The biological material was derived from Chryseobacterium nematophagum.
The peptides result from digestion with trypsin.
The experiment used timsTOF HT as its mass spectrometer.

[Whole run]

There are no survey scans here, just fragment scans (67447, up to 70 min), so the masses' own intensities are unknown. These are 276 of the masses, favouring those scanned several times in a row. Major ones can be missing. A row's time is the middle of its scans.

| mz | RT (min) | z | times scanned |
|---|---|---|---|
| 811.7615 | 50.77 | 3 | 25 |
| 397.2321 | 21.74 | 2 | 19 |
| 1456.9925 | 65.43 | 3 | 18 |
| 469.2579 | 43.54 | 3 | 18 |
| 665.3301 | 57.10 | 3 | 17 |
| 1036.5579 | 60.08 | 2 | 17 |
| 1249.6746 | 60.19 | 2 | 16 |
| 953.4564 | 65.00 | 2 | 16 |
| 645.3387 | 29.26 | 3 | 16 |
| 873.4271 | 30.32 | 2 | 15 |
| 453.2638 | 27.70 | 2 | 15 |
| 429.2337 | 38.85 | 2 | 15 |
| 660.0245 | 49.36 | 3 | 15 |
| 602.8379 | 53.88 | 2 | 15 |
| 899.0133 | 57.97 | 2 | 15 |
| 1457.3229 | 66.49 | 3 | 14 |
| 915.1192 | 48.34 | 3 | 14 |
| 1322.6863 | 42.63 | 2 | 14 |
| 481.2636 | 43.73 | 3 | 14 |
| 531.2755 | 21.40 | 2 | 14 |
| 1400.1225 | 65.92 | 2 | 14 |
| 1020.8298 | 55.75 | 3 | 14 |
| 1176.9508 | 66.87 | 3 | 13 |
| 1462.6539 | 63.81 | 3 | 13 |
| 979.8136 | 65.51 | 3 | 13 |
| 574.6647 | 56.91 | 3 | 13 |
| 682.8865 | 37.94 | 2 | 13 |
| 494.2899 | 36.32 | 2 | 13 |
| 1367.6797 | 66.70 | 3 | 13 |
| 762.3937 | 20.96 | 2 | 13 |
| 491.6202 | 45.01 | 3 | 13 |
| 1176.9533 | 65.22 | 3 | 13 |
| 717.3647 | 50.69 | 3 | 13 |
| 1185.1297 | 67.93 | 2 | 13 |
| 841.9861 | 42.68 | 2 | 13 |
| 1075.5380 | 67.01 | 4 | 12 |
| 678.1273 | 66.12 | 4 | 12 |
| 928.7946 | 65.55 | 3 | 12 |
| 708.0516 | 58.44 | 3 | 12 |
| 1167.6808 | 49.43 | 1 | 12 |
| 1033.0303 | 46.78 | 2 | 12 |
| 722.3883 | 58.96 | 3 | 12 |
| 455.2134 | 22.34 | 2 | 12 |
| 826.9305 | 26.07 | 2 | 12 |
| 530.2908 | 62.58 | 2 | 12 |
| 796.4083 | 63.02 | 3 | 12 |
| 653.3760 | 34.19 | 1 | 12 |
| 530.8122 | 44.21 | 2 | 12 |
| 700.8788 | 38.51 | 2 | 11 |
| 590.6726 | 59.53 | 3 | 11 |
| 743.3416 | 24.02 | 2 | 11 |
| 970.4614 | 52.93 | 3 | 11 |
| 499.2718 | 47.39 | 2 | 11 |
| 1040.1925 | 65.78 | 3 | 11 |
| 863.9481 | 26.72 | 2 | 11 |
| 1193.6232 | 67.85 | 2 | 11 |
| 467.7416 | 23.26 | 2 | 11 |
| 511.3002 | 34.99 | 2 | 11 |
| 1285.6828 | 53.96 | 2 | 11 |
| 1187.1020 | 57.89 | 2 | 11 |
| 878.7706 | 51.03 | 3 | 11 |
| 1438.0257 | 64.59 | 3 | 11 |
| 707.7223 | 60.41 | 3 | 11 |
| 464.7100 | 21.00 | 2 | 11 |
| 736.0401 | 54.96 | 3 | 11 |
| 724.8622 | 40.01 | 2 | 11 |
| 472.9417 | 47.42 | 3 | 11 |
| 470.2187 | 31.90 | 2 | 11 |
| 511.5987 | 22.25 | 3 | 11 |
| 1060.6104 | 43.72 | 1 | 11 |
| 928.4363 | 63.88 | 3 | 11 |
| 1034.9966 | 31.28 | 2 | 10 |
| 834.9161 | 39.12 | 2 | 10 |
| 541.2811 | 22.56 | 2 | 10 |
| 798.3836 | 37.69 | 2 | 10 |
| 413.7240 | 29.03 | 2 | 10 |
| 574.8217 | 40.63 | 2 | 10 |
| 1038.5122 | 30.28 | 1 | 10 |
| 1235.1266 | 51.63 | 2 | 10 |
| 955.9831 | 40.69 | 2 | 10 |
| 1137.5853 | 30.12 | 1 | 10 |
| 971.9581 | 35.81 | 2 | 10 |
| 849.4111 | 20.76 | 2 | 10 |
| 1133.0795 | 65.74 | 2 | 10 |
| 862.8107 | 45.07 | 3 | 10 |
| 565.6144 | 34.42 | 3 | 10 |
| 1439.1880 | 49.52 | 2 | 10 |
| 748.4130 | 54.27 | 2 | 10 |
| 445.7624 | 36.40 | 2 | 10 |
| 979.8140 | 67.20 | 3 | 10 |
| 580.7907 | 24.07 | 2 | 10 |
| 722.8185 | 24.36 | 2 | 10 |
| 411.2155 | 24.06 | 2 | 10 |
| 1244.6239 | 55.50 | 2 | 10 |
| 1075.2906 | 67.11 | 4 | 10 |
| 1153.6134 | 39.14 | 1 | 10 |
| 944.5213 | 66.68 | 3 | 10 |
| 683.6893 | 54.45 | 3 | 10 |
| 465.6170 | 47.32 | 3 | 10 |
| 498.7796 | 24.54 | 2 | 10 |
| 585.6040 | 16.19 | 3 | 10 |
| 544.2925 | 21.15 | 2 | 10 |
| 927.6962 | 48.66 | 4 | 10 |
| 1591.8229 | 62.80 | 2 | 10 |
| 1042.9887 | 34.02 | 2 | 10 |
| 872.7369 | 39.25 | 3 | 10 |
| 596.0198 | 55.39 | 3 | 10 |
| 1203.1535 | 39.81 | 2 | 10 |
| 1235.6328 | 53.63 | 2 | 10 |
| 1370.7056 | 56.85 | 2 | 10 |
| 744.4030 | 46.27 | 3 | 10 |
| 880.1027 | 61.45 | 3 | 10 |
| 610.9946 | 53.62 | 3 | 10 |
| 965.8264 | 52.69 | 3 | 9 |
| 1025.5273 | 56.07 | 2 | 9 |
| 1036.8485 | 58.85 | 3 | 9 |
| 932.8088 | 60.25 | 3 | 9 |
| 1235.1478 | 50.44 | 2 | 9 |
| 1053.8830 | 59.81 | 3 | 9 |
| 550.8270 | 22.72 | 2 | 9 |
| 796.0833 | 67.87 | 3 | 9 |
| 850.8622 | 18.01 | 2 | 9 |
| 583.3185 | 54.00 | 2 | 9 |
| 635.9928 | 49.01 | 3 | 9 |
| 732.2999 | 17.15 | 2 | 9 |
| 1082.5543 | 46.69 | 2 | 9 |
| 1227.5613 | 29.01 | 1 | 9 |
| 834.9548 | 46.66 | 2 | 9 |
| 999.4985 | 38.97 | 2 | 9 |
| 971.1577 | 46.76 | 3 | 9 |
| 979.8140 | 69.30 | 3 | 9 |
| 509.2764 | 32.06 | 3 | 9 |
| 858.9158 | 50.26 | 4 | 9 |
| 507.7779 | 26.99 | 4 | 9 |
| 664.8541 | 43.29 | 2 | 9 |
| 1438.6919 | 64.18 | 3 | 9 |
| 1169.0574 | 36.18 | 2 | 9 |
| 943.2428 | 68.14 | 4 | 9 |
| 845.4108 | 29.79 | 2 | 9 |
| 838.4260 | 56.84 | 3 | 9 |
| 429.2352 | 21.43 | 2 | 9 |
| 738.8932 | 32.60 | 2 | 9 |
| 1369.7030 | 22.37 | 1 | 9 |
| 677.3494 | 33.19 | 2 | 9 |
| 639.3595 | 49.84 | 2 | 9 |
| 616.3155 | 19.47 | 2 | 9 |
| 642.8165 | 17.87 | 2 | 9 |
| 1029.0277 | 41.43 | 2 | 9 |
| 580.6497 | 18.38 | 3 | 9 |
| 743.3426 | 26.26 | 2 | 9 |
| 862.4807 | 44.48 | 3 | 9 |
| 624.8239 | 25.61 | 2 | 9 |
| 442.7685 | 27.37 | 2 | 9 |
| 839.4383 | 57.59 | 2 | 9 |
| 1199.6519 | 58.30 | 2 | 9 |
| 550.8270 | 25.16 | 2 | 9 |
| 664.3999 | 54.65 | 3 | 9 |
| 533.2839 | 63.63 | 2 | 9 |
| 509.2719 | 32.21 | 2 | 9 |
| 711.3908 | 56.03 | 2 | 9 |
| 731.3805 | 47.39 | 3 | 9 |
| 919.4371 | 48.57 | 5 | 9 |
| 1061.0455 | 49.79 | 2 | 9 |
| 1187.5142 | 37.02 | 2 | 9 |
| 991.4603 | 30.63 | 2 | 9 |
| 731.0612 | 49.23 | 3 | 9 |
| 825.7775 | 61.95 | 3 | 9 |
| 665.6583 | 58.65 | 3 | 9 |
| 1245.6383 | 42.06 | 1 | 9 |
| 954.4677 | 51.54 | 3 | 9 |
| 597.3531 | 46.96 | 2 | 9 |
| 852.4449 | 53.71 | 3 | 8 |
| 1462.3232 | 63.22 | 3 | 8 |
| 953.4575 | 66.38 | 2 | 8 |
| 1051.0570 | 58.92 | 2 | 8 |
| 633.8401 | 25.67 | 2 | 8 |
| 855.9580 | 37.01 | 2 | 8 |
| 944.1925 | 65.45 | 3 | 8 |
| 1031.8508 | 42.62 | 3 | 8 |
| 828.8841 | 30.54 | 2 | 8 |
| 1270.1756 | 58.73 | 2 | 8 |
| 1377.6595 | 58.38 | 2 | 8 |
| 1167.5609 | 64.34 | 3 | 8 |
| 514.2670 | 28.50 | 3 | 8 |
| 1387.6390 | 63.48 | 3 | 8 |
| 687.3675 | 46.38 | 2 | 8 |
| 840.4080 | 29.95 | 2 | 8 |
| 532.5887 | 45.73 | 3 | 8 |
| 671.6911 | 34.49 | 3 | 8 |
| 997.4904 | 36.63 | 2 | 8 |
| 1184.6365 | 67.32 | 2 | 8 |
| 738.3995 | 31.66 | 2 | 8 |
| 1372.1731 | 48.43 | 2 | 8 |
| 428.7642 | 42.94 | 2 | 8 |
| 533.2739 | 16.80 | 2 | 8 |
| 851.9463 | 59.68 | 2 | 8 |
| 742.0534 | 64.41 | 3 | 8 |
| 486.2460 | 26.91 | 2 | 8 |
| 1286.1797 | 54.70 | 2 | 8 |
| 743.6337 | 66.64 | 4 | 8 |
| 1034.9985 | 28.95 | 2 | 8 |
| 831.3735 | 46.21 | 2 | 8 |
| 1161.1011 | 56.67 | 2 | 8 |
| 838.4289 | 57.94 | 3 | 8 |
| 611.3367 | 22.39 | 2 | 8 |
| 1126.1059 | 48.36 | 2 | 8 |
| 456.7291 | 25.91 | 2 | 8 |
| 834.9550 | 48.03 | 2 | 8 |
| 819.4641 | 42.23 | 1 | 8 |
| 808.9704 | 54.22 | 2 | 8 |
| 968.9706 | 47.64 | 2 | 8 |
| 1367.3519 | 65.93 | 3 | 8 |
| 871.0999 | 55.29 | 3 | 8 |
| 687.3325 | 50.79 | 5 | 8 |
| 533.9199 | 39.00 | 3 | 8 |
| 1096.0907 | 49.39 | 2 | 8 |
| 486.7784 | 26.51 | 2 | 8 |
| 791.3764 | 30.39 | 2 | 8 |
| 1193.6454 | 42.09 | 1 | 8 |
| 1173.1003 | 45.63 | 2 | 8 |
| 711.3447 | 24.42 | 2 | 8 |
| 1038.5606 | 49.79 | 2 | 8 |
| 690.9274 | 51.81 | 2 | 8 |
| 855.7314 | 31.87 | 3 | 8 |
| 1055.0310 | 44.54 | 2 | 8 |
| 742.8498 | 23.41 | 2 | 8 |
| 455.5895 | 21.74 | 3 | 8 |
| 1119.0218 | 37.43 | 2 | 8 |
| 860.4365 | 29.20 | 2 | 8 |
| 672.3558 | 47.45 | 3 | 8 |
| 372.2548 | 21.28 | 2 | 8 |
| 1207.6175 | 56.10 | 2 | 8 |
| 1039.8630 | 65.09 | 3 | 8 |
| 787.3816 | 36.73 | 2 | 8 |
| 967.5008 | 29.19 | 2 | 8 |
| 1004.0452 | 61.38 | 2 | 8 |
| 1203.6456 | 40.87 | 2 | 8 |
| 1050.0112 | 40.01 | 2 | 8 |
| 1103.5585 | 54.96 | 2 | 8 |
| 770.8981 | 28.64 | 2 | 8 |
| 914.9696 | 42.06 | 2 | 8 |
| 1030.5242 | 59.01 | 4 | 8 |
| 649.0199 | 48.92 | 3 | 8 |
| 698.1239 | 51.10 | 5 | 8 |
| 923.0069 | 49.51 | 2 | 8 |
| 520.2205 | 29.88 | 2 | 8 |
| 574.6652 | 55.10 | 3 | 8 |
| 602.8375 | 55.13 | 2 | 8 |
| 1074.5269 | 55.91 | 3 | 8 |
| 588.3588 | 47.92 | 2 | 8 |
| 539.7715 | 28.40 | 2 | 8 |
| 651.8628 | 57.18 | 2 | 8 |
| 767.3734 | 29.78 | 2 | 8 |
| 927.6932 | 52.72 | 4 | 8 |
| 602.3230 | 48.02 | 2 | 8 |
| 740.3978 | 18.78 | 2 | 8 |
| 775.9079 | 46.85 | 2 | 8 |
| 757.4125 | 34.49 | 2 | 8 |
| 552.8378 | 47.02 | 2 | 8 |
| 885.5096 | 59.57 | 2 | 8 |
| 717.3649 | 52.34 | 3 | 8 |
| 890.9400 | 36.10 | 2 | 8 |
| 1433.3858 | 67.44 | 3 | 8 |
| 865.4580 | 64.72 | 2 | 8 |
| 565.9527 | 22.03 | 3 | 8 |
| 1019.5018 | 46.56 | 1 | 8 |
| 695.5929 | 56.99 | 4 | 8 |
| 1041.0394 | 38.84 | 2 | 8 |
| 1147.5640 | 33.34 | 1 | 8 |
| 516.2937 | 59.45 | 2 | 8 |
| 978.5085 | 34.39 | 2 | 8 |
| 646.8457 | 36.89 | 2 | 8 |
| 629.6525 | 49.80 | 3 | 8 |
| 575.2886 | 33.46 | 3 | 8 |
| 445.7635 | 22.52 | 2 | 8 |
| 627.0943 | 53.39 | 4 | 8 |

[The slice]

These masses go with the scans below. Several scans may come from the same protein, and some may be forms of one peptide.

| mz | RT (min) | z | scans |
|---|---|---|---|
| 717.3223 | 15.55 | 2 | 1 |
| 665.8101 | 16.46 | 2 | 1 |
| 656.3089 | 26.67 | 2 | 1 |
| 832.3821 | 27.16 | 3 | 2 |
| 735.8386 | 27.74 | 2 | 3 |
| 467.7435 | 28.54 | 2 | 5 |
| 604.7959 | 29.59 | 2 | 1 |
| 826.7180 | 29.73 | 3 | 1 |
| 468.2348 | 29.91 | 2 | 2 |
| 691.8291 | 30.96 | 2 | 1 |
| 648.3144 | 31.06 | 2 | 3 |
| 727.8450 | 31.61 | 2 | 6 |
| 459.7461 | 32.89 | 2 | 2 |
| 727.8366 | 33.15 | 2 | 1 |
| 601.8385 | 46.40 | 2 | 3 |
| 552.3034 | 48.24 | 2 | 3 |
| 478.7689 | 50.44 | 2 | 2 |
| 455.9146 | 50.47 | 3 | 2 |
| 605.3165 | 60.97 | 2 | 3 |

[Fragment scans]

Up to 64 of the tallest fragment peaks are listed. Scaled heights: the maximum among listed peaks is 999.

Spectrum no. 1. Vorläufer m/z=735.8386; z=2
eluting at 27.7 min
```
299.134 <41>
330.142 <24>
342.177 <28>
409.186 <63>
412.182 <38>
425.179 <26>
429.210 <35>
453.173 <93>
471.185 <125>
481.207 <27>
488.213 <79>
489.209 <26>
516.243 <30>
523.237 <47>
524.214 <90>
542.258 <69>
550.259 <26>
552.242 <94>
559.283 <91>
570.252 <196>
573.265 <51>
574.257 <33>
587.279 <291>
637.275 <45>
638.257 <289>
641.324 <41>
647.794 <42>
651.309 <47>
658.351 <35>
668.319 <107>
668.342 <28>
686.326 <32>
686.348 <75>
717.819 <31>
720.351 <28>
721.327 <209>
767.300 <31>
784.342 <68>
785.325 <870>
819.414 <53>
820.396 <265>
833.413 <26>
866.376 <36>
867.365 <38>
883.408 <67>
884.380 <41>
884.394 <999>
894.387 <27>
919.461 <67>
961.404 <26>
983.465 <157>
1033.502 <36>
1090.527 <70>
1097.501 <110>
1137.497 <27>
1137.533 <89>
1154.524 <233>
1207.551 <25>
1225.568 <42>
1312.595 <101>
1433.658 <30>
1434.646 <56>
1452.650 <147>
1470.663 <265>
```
Possible sequences: {"ASSAGNVVFNN(deam)SM(ox)R": "80%", "ASSAGNVVFN(deam)NSM(ox)R": "15%"}
Interpreted peaks (top candidate):
y3 409.186
y4 524.214
y5 638.257
y6 785.325
y7 884.394
y8 983.465
y9 1097.501
y10 1154.524
y11 1225.568
y12 1312.595
b6 488.213
b7 587.279
b8 686.348
b9 833.413
y5-CH4SO 574.257
y6-CH4SO 721.327
y7-CH4SO 820.396
y7-H2O 866.376
y7-NH3 867.365
y8-CH4SO 919.461
y9-CH4SO 1033.502
y10-CH4SO 1090.527
y10-NH3 1137.497
y11-H2O 1207.551
y12-H2O^2 647.794
b4-H2O 299.134
b6-NH3 471.185
b7-NH3 570.252
b8-H2O 668.342
a7 559.283
a8 658.351
p 1470.663
int. SAGN 330.142
int. AGNV 342.177

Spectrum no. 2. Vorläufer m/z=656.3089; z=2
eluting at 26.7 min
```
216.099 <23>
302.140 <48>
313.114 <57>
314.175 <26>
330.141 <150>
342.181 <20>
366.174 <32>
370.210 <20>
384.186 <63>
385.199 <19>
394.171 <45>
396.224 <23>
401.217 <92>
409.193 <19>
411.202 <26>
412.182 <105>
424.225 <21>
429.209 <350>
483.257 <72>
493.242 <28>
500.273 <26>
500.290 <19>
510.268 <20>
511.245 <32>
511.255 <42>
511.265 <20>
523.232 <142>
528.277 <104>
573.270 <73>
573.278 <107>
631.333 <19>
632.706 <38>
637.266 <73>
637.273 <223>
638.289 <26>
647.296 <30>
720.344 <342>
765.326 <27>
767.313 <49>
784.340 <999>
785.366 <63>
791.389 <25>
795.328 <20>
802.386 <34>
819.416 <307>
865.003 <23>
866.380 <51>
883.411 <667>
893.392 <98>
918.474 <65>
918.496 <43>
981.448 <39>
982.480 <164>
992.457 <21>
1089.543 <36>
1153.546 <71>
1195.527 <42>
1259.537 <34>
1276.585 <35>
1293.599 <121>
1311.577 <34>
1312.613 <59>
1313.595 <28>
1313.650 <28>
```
Possible sequences: {"SAGNVVFNNSM(ox)R": "99%"}
Interpreted peaks:
y3 409.193
y4 523.232
y5 637.273
y6 784.340
y7 883.411
y8 982.480
y10 1153.546
b3 216.099
b4 330.141
b5 429.209
b6 528.277
y5-CH4SO 573.278
y6-CH4SO 720.344
y6-NH3 767.313
y7-CH4SO 819.416
y7-NH3 866.380
y10-CH4SO 1089.543
b4-NH3 313.114
b5-H2O 411.202
b5-NH3 412.182
b6-H2O 510.268
b6-NH3 511.255
a5 401.217
p-H2O^2 647.296
int. AGNV 342.181
int. GNVV 370.210

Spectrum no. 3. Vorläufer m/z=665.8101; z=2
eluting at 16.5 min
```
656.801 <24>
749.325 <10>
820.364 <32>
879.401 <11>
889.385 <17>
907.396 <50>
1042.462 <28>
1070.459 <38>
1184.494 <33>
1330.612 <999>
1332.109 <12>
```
Possible sequences: {"MRESSTGASYNK": "90%"}
Interpreted peaks:
b7 749.325
b8 820.364
b9 907.396
b10 1070.459
b11 1184.494
b9-H2O 889.385
a9 879.401
a10 1042.462
p-H2O^2 656.801
p 1330.612

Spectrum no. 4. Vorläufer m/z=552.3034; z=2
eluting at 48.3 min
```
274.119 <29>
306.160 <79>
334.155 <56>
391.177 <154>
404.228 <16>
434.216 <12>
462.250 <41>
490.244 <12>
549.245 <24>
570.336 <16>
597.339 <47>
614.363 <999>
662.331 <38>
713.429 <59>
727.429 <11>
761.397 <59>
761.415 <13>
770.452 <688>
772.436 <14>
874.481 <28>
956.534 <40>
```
Possible sequences: {"FWGVPITQR": "99%"}
Interpreted peaks:
y3 404.228
y5 614.363
y6 713.429
y7 770.452
y8 956.534
b2 334.155
b3 391.177
b4 490.244
y5-NH3 597.339
a2 306.160
a4 462.250

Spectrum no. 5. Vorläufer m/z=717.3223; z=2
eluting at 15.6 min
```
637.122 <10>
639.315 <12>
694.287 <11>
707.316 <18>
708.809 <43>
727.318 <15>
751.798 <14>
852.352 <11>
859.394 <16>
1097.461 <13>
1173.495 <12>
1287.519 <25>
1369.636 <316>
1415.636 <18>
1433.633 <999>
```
Compared with scan 3, this peptide measures about 103.02 Da heavier. Shifted by that mass: scan 3's b7 to 852.352 (b8 here), b10 to 1173.495 (b11 here), b11 to 1287.519 (b12 here).
Possible sequences: {"SM(ox)RESSTGASYNK": "90%"}
Interpreted peaks:
y6 639.315
b6 694.287
b8 852.352
b11 1173.495
b12 1287.519
b9-CH4SO 859.394
p-NH3^2 708.809
p 1433.633

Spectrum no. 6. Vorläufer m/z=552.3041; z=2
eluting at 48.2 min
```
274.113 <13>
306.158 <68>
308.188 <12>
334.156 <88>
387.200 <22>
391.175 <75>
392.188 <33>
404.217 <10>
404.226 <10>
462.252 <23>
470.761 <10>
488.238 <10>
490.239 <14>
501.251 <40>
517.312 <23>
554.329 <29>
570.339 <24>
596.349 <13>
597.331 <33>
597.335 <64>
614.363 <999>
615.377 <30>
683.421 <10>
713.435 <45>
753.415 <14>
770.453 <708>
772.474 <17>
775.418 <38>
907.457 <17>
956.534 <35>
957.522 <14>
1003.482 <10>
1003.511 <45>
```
Same precursor as scan 4 and at about the same time. Recurring here: scan 4's b2, b3, b4, y3, y5, y6, y7 and y8.
Possible sequences: {"FWGVPITQR": "99%"}
Interpreted peaks:
y3 404.226
y4 517.312
y5 614.363
y6 713.435
y7 770.453
y8 956.534
b2 334.156
b3 391.175
b4 490.239
y3-NH3 387.200
y5-H2O 596.349
y5-NH3 597.335
a2 306.158
a4 462.252

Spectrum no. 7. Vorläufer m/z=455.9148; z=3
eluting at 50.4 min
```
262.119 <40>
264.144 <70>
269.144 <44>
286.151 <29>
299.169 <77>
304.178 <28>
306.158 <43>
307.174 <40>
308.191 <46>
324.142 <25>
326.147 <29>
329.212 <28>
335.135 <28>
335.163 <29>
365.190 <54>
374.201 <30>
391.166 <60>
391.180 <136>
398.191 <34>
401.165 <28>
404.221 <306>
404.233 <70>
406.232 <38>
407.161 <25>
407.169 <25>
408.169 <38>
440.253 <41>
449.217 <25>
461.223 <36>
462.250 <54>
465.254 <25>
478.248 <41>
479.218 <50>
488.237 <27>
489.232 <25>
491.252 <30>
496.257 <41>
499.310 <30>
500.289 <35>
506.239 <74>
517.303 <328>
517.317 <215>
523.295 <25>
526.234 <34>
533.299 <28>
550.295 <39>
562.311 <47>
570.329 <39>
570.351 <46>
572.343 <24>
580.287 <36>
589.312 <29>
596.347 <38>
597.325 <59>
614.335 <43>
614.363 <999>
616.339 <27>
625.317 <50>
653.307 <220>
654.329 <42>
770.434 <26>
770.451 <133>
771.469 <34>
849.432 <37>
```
Relative to scan 6, the neutral mass is about 262.13 Da heavier. Recurring here: scan 6's y3, y4, y5 and y7. Moved by the same mass: that scan's b3 to 653.307 (b5 here).
Possible sequences: {"YVFWGVPITQR": "99%"}
Interpreted peaks:
y3 404.221
y4 517.303
y5 614.363
y7 770.451
b5 653.307
b7 849.432
y2-NH3 286.151
y4-NH3 500.289
y5-H2O 596.347
y5-NH3 597.325
y5-NH3^2 299.169
int. PITQ 440.253

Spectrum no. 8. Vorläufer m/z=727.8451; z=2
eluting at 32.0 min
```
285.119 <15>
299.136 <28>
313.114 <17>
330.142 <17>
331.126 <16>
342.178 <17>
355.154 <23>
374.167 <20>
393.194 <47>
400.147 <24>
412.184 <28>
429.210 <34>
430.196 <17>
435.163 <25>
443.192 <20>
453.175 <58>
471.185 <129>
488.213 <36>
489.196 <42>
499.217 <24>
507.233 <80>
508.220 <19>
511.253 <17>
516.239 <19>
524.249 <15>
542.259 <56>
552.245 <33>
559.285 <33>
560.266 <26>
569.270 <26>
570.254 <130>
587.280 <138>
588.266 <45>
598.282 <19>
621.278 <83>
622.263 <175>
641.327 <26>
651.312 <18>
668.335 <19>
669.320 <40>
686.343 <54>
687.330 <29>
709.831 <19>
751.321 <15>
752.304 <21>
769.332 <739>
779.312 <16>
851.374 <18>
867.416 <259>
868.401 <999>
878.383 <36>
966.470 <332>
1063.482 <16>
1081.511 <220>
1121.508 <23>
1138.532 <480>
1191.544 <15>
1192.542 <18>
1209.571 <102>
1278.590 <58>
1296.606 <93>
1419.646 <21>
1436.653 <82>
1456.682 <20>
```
Possible sequences: {"ASSAGNVVFNN(deam)SMR": "65%", "ASSAGNVVFN(deam)NSMR": "35%"}
Interpreted peaks (top candidate):
y3 393.194
y4 508.220
y5 622.263
y6 769.332
y7 868.401
y9 1081.511
y10 1138.532
y11 1209.571
y12 1296.606
b5 374.167
b6 488.213
b7 587.280
b8 686.343
y6-H2O 751.321
y6-NH3 752.304
y7-NH3 851.374
y10-NH3 1121.508
y11-NH3 1192.542
y12-H2O 1278.590
b4-H2O 299.136
b6-NH3 471.185
b7-H2O 569.270
b7-NH3 570.254
b8-H2O 668.335
b8-NH3 669.320
a7 559.285
int. SAGN 330.142
int. AGNV 342.178

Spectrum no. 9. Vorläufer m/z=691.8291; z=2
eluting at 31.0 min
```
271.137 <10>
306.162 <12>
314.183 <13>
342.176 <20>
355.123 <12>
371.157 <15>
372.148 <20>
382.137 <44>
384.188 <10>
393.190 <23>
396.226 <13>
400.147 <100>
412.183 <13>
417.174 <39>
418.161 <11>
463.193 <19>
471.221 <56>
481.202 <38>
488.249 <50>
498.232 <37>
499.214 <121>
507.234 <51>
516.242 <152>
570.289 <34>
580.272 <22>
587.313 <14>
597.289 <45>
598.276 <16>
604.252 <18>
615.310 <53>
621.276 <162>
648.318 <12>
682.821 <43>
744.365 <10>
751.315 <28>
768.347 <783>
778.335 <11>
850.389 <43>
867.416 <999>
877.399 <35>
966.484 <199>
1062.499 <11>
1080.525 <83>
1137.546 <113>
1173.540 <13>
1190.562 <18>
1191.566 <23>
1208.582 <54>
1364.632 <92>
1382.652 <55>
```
Possible sequences: {"SSAGNVVFNNSMR": "99%"}
Interpreted peaks:
y2 306.162
y3 393.190
y4 507.234
y5 621.276
y6 768.347
y7 867.416
y8 966.484
y9 1080.525
y10 1137.546
y11 1208.582
y12^2 648.318
b5 417.174
b6 516.242
b7 615.310
y5-NH3 604.252
y6-NH3 751.315
y7-NH3 850.389
y11-H2O 1190.562
y11-NH3 1191.566
b5-NH3 400.147
b6-H2O 498.232
b6-NH3 499.214
b7-NH3 598.276
b8-H2O 744.365
a6 488.249
a7 587.313
p-H2O^2 682.821
p 1382.652
int. AGNV 342.176
int. FNNS 463.193

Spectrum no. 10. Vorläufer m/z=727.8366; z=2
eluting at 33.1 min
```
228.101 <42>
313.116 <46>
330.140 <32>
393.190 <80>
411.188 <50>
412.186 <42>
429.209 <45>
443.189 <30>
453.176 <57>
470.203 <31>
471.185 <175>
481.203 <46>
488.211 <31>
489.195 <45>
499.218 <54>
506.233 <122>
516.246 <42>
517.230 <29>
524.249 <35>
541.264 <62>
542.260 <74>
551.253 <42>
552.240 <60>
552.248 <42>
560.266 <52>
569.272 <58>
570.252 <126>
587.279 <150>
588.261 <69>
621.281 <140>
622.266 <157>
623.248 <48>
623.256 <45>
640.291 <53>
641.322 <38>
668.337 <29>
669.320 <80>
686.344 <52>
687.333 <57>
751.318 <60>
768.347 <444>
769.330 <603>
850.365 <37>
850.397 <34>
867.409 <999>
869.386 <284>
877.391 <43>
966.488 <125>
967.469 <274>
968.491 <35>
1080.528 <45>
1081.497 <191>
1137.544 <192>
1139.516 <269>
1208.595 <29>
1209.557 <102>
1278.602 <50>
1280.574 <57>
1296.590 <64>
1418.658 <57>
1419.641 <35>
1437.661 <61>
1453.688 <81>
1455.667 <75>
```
Possible sequences: {"ASSAGNVVFNNSMR selected as M+1": "80%"}
Interpreted peaks:
y3 393.190
y5 621.281
y6 768.347
y7 867.409
y8 966.488
y9 1080.528
y10 1137.544
y10^2 569.272
y11 1208.595
b6 488.211
b7 587.279
b8 686.344
y6-NH3 751.318
y7-NH3 850.397
y10-H2O^2 560.266
y12-NH3 1278.602
b3-H2O 228.101
b6-H2O 470.203
b6-NH3 471.185
b7-NH3 570.252
b8-H2O 668.337
b8-NH3 669.320
p 1453.688
int. SAGN 330.140

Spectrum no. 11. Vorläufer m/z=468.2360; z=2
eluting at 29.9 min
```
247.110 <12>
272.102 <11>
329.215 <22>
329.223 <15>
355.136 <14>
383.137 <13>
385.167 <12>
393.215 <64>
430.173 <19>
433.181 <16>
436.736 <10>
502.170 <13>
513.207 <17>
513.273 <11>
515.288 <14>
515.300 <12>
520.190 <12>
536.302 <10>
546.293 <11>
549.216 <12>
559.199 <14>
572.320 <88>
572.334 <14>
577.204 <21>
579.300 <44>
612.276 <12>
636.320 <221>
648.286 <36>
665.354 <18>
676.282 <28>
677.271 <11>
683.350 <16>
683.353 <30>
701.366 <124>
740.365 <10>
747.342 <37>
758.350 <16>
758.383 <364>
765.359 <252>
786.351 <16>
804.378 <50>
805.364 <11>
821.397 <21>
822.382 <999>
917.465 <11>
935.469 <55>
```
Possible sequences: {"IGQ(deam)GWM(ox)VK": "99%"}
Interpreted peaks:
y3 393.215
y4 579.300
y5 636.320
y6 765.359
y7 822.382
y4-CH4SO 515.300
y5-CH4SO 572.320
y6-CH4SO 701.366
y7-CH4SO 758.383
y7-NH3 805.364
p 935.469
int. M(ox)V 247.110
int. GQ(deam)GW 430.173
int. Q(deam)GWM(ox) 520.190

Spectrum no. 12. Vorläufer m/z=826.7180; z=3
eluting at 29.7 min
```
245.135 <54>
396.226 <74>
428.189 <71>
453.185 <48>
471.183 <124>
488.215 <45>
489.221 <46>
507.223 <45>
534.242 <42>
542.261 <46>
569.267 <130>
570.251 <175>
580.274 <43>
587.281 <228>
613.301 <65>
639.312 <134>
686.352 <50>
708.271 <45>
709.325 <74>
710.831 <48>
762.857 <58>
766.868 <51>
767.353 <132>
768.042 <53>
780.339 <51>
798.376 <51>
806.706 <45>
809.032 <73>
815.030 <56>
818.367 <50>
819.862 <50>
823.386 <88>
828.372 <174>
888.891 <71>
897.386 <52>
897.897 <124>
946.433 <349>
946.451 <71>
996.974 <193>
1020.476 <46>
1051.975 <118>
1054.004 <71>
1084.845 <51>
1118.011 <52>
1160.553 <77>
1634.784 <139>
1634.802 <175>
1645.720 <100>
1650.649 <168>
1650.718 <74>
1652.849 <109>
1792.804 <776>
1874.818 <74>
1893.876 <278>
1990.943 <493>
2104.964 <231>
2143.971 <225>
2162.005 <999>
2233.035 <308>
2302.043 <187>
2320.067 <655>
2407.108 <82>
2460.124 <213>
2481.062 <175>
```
Possible sequences: {"ASSAGNVVFNNSMRESSTGASYNK": "90%"}
Interpreted peaks:
y6 639.312
y13^2 709.325
y15 1645.720
y16 1792.804
y17^2 946.433
y18 1990.943
y19 2104.964
y20 2162.005
y21 2233.035
y22 2320.067
y22^2 1160.553
y23 2407.108
b6 488.215
b7 587.281
b8 686.352
y9-NH3 897.386
y17-NH3 1874.818
y20-H2O 2143.971
y22-H2O 2302.043
b6-NH3 471.183
b7-H2O 569.267
b7-NH3 570.251

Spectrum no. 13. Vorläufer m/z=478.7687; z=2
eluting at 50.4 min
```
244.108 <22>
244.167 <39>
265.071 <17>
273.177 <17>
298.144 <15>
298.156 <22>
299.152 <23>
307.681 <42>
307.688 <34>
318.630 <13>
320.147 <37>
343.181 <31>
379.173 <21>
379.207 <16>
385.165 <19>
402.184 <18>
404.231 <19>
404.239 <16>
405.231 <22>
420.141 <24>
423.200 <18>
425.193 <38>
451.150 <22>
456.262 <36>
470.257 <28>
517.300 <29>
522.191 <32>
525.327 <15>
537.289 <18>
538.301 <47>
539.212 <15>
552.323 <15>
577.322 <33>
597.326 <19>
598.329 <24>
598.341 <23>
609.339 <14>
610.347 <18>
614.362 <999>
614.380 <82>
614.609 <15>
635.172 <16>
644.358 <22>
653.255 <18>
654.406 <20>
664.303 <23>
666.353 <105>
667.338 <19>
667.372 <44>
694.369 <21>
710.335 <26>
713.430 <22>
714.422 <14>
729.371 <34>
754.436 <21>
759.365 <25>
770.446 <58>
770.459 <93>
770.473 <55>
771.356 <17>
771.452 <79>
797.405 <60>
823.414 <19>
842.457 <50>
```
Against scan 4, the neutral mass is about 147.07 Da lighter. Shared peaks include scan 4's y3, y5, y6 and y7. Shifted by that mass: scan 4's b3 to 244.108 (b2 here), b4 to 343.181 (b3 here).
Possible sequences: {"WGVPITQR": "95%"}
Interpreted peaks:
y3 404.231
y4 517.300
y5 614.362
y5^2 307.681
y6 713.430
y7 770.446
b2 244.108
b3 343.181
y5-NH3 597.326
p-NH3^2 470.257

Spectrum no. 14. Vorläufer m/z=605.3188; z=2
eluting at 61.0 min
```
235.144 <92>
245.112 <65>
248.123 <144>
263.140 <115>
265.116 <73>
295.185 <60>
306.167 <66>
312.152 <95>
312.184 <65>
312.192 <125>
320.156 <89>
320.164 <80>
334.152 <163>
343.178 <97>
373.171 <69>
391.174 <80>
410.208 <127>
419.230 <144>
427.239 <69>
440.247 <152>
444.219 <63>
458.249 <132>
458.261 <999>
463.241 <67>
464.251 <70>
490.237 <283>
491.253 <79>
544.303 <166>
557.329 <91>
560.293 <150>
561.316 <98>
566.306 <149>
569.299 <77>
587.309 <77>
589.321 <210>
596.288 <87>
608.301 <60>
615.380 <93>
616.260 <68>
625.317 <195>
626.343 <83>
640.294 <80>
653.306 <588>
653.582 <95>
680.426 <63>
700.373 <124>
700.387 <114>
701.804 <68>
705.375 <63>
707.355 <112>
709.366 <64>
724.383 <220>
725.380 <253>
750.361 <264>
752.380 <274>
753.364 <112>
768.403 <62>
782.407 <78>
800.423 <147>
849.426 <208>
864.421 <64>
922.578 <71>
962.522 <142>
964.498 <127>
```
Relative to scan 7, the neutral mass is about 156.10 Da lighter. The peaks in common include scan 7's b5 and b7. Moved by the same mass: that scan's y3 to 248.123 (y2 here), y5 to 458.261 (y4 here).
Possible sequences: {"YVFWGVPITQ": "99%"}
Interpreted peaks:
y2 248.123
y4 458.261
y5 557.329
y7 800.423
b2 263.140
b3 410.208
b4 596.288
b5 653.306
b6 752.380
b7 849.426
b8 962.522
y4-H2O 440.247
y7-H2O 782.407
a2 235.144
a5 625.317
a6 724.383
int. PIT 312.192
int. WGV 343.178
int. FWG 391.174

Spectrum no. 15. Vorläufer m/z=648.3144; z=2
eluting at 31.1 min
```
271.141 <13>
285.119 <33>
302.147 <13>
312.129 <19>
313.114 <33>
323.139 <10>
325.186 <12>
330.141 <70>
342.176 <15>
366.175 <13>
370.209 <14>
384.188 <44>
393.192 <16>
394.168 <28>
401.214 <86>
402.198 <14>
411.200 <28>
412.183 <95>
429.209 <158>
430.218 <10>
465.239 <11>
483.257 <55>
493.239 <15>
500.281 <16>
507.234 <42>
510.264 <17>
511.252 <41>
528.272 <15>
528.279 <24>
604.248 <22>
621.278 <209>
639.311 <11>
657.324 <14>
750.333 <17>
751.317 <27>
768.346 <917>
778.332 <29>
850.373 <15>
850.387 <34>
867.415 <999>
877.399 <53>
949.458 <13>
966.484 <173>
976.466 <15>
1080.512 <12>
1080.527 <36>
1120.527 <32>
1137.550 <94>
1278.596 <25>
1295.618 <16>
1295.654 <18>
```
Relative to scan 2, the neutral mass is about 15.99 Da lighter. Shared peaks include scan 2's b4, b5 and b6. Shifted by that mass: scan 2's y4 to 507.234, y5 to 621.278, y6 to 768.346, y7 to 867.415, y8 to 966.484.
Possible sequences: {"SAGNVVFNNSMR": "99%"}
Interpreted peaks:
y3 393.192
y4 507.234
y5 621.278
y6 768.346
y7 867.415
y8 966.484
y9 1080.527
y10 1137.550
b4 330.141
b5 429.209
b6 528.279
y5-NH3 604.248
y6-H2O 750.333
y6-NH3 751.317
y7-NH3 850.387
y8-NH3 949.458
y10-NH3 1120.527
b4-H2O 312.129
b4-NH3 313.114
b5-H2O 411.200
b5-NH3 412.183
b6-H2O 510.264
b6-NH3 511.252
a4 302.147
a5 401.214
a6 500.281
p-H2O^2 639.311
p 1295.618
int. GNV 271.141
int. AGNV 342.176
int. GNVV 370.209

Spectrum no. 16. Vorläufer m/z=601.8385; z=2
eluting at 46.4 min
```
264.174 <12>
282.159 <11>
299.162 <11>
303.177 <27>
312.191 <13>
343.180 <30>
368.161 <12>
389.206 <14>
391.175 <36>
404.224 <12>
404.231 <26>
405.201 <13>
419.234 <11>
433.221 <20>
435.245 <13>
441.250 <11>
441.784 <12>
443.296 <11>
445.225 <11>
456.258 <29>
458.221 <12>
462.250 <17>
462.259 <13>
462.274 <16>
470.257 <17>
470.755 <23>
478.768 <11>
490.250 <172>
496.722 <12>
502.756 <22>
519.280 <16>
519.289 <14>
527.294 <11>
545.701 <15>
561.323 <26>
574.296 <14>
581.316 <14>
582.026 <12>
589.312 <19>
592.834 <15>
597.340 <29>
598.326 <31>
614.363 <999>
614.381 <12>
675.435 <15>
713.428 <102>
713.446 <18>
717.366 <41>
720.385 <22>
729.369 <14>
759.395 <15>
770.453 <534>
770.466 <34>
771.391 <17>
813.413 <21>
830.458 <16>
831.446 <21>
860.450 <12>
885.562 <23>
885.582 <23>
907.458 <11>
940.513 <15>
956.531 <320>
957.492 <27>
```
Relative to scan 6, this peptide measures about 99.07 Da heavier. The peaks in common include that scan's y3, y5, y6, y7 and y8. Shifted by that mass: scan 6's b2 to 433.221 (b3 here), b3 to 490.250 (b4 here), b4 to 589.312 (b5 here).
Possible sequences: {"VFWGVPITQR": "99%"}
Interpreted peaks:
y2 303.177
y3 404.224
y5 614.363
y6 713.428
y7 770.453
y8 956.531
y8^2 478.768
b3 433.221
b4 490.250
b5 589.312
y5-NH3 597.340
y8-NH3^2 470.257
a4 462.250
p-H2O^2 592.834
int. PIT 312.191
int. FWG 391.175

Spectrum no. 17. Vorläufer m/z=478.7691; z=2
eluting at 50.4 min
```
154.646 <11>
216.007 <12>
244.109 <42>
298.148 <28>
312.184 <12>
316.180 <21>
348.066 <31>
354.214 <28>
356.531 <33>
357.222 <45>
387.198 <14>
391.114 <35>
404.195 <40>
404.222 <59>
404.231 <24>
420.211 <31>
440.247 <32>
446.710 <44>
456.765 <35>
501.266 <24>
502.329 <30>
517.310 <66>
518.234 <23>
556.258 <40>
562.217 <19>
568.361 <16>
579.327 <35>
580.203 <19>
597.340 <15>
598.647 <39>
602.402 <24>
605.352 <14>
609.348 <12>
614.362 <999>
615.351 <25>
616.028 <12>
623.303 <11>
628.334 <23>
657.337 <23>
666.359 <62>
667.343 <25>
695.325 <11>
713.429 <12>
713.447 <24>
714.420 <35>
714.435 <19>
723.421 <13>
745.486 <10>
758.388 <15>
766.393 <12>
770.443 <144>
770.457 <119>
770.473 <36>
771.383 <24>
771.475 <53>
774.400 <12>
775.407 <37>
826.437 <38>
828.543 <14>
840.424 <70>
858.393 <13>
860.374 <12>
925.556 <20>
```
Same precursor as scan 13 and at about the same time. Recurring here: that scan's b2, y3, y4, y5, y6 and y7.
Possible sequences: {"WGVPITQR": "99%"}
Interpreted peaks:
y3 404.222
y4 517.310
y5 614.362
y6 713.429
y6^2 357.222
y7 770.457
b2 244.109
y3-NH3 387.198
y5-NH3 597.340

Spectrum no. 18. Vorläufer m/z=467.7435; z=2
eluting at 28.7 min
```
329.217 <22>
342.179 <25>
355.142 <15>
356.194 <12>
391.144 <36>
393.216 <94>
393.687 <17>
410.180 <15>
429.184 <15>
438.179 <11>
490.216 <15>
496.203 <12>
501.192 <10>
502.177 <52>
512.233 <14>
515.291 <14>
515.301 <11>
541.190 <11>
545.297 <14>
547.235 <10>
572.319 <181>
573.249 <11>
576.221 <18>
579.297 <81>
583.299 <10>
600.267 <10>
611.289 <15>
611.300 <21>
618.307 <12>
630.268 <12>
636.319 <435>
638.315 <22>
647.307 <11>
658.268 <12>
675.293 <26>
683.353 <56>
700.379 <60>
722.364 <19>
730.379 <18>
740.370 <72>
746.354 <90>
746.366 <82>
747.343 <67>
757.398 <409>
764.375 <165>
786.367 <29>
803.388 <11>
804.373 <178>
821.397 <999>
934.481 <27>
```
Relative to scan 11, this peptide measures about 0.99 Da lighter. The peaks in common include that scan's y3, y4 and y5. Moved by the same mass: that scan's y6 to 764.375, y7 to 821.397.
Possible sequences: {"IGQGWM(ox)VK": "99%"}
Interpreted peaks:
y3 393.216
y4 579.297
y5 636.319
y6 764.375
y7 821.397
b4 356.194
y3-CH4SO 329.217
y4-CH4SO 515.301
y5-CH4SO 572.319
y6-CH4SO 700.379
y6-NH3 747.343
y7-CH4SO 757.398
y7-NH3 804.373
p 934.481
int. GWM(ox) 391.144
int. GWM(ox)V 490.216

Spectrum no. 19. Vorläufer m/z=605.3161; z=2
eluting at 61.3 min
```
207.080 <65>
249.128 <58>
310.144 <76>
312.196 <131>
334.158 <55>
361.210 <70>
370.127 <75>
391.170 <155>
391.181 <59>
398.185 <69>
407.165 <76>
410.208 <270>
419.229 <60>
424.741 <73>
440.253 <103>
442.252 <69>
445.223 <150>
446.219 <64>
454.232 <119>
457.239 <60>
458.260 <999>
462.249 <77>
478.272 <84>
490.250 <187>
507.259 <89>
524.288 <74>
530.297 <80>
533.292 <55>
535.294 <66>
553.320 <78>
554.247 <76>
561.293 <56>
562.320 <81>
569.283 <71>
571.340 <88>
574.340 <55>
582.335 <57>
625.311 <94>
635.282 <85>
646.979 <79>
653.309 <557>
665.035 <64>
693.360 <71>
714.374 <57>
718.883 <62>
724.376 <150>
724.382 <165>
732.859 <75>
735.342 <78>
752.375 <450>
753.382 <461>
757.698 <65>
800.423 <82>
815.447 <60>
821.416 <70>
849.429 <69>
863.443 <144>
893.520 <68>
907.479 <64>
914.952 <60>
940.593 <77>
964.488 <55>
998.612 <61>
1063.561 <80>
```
The same precursor as scan 14 and at about the same time. Recurring here: that scan's b3, b5, b6, b7, y4 and y7.
Possible sequences: {"YVFWGVPITQ": "95%"}
Interpreted peaks:
y3 361.210
y4 458.260
y7 800.423
b3 410.208
b5 653.309
b6 752.375
b7 849.429
b9 1063.561
y4-H2O 440.253
a5 625.311
a6 724.382

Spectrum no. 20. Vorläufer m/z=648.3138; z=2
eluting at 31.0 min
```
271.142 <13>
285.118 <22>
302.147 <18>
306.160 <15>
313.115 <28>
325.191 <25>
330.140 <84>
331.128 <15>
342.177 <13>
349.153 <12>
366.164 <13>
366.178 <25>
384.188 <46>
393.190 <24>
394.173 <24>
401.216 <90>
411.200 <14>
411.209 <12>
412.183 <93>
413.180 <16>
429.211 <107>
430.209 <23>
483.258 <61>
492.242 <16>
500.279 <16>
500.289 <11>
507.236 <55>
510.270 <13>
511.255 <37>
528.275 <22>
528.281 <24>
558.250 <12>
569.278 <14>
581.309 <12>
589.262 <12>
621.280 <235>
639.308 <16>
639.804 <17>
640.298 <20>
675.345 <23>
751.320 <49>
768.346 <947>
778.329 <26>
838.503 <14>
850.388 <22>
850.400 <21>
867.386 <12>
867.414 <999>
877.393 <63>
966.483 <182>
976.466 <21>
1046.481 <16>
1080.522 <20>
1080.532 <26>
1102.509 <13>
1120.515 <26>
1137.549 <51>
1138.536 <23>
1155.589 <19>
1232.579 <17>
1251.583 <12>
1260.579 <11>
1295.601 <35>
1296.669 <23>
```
Same precursor as scan 15 and at about the same time. The peaks in common include scan 15's y3, y4, y5, y6, y7, y8, y9 and y10.
Possible sequences: {"SAGNVVFNNSMR": "99%"}
Interpreted peaks:
y2 306.160
y3 393.190
y4 507.236
y5 621.280
y6 768.346
y7 867.414
y8 966.483
y9 1080.522
y10 1137.549
y10^2 569.278
b4 330.140
b5 429.211
b6 528.275
b7 675.345
y6-NH3 751.320
y7-NH3 850.388
y10-NH3 1120.515
b4-NH3 313.115
b5-H2O 411.200
b5-NH3 412.183
b6-H2O 510.270
b6-NH3 511.255
a4 302.147
a5 401.216
p-H2O^2 639.308
p-NH3^2 639.804
int. GNV 271.142
int. AGNV 342.177

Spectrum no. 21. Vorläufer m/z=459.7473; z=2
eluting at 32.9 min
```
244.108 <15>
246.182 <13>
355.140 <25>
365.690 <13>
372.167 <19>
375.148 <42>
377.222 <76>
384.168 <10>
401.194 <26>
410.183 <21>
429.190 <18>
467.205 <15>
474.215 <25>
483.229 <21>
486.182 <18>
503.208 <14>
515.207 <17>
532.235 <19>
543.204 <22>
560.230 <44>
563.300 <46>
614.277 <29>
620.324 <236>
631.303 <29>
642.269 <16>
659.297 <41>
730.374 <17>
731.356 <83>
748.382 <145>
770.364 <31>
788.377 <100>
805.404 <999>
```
Against scan 18, this peptide measures about 15.99 Da lighter. Moved by the same mass: that scan's y3 to 377.222, y4 to 563.300, y5 to 620.324, y6 to 748.382, y7 to 805.404.
Possible sequences: {"IGQGWMVK": "99%"}
Interpreted peaks:
y2 246.182
y3 377.222
y4 563.300
y5 620.324
y6 748.382
y7 805.404
y6-NH3 731.356
y7-NH3 788.377
int. GW 244.108
int. QGW 372.167
int. GWM 375.148
int. GQGW 429.190
int. GWMV 474.215
int. QGWM 503.208

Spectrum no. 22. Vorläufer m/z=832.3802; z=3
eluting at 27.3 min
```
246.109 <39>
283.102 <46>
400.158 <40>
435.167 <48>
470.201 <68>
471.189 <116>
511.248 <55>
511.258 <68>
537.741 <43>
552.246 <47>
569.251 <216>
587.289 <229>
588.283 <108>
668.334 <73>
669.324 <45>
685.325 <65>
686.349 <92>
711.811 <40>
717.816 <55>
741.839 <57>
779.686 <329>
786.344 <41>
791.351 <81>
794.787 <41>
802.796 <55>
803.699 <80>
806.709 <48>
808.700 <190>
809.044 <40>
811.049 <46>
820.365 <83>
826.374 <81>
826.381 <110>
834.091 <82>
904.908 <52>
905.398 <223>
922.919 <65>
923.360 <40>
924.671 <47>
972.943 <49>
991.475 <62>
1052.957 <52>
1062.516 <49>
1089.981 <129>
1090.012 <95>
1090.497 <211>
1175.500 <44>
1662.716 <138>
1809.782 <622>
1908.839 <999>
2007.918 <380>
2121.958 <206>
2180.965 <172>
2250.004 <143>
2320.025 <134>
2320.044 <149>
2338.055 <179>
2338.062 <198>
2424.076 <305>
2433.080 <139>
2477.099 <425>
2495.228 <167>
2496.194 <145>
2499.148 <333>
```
Possible sequences: {"ASSAGNVVFN(deam)NSM(ox)RESSTGASYNK": "30%", "ASSAGNVVFNN(deam)SM(ox)RESSTGASYNK": "20%", "ASSAGNVVFNNSM(ox)RESSTGASYN(deam)K": "15%"}
Interpreted peaks (top candidate):
y4 511.248
y15 1662.716
y16 1809.782
y16^2 905.398
y17 1908.839
y18 2007.918
y19 2121.958
y20^2 1089.981
y21 2250.004
y22^3 779.686
y23 2424.076
y23^3 808.700
b3 246.109
b7 587.289
b8 686.349
b15^2 791.351
y19-NH3^2 1052.957
y22-NH3 2320.025
b6-H2O 470.201
b6-NH3 471.189
b8-H2O 668.334
b8-NH3 669.324
b14-H2O^2 717.816
p-CH4SO^3 811.049
p-H2O^3 826.374

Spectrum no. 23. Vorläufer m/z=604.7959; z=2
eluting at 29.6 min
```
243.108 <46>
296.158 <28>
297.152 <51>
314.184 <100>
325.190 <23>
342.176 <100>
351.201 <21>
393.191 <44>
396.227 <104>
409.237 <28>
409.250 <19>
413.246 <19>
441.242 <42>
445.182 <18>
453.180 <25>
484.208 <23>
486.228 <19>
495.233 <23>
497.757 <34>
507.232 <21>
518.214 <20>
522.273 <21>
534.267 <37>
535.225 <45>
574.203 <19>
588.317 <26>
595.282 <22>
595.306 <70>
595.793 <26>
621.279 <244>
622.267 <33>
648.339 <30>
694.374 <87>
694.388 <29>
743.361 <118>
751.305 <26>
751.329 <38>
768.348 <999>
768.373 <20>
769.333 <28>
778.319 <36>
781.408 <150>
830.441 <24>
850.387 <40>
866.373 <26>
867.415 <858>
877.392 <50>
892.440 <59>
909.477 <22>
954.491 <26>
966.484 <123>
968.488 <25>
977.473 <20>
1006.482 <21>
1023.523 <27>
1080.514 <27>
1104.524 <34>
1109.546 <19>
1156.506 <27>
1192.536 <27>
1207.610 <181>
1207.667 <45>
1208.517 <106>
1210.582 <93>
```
Relative to scan 20, this peptide measures about 87.04 Da lighter. Shared peaks include scan 20's y3, y4, y5, y6, y7, y8 and y9. Moved by the same mass: that scan's b4 to 243.108 (b3 here), b5 to 342.176 (b4 here), b6 to 441.242 (b5 here), b7 to 588.317 (b6 here).
Possible sequences: {"AGNVVFNNSMR": "99%"}
Interpreted peaks:
y3 393.191
y4 507.232
y5 621.279
y6 768.348
y7 867.415
y8 966.484
y9 1080.514
b3 243.108
b4 342.176
b5 441.242
b6 588.317
y6-NH3 751.329
y7-NH3 850.387
a4 314.184
p-H2O^2 595.793

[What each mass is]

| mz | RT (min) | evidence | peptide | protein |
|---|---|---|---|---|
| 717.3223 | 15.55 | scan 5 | SM(ox)RESSTGASYNK | T9SS C-terminal target domain-containing protein (A0A3M7LFJ5) |
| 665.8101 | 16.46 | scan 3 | MRESSTGASYNK | T9SS C-terminal target domain-containing protein (A0A3M7LFJ5) |
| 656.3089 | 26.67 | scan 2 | SAGNVVFNNSM(ox)R | T9SS C-terminal target domain-containing protein (A0A3M7LFJ5) |
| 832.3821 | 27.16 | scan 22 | ASSAGNVVFN(deam)NSM(ox)RESSTGASYNK (only a guess) | T9SS C-terminal target domain-containing protein (A0A3M7LFJ5), if the peptide is right |
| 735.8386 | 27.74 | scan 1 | ASSAGNVVFNN(deam)SM(ox)R (site uncertain) | T9SS C-terminal target domain-containing protein (A0A3M7LFJ5) |
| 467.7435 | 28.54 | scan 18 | IGQGWM(ox)VK | T9SS C-terminal target domain-containing protein (A0A3M7LFJ5) |
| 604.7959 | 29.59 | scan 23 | AGNVVFNNSMR | T9SS C-terminal target domain-containing protein (A0A3M7LFJ5) |
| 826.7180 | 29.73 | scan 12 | ASSAGNVVFNNSMRESSTGASYNK | T9SS C-terminal target domain-containing protein (A0A3M7LFJ5) |
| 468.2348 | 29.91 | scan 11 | IGQ(deam)GWM(ox)VK | T9SS C-terminal target domain-containing protein (A0A3M7LFJ5) |
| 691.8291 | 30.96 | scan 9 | SSAGNVVFNNSMR | T9SS C-terminal target domain-containing protein (A0A3M7LFJ5) |
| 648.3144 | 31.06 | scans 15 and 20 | SAGNVVFNNSMR | T9SS C-terminal target domain-containing protein (A0A3M7LFJ5) |
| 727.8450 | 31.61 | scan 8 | ASSAGNVVFNN(deam)SMR (site uncertain) | T9SS C-terminal target domain-containing protein (A0A3M7LFJ5) |
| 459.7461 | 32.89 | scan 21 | IGQGWMVK | T9SS C-terminal target domain-containing protein (A0A3M7LFJ5) |
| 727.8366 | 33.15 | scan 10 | ASSAGNVVFNNSMR selected as M+1 (uncertain) | T9SS C-terminal target domain-containing protein (A0A3M7LFJ5), if the peptide is right |
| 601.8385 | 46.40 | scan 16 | VFWGVPITQR | T9SS C-terminal target domain-containing protein (A0A3M7LFJ5) |
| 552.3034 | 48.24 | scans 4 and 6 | FWGVPITQR | T9SS C-terminal target domain-containing protein (A0A3M7LFJ5) |
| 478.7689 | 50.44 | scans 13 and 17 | WGVPITQR | T9SS C-terminal target domain-containing protein (A0A3M7LFJ5) |
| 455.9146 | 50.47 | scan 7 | YVFWGVPITQR | T9SS C-terminal target domain-containing protein (A0A3M7LFJ5) |
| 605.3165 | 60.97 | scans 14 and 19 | YVFWGVPITQ | T9SS C-terminal target domain-containing protein (A0A3M7LFJ5) |

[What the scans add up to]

- Scans 1, 2, 3, 4, 5, 6, 7, 8, 9, 11, 12, 13, 14, 15, 16, 17, 18, 19, 20, 21 and 23: 13 peptides of T9SS C-terminal target domain-containing protein (D1632_04965, A0A3M7LFJ5). These scans cover residues 391-401 and 550-581 of its 806 residues. Scans 10 and 22 may belong here too.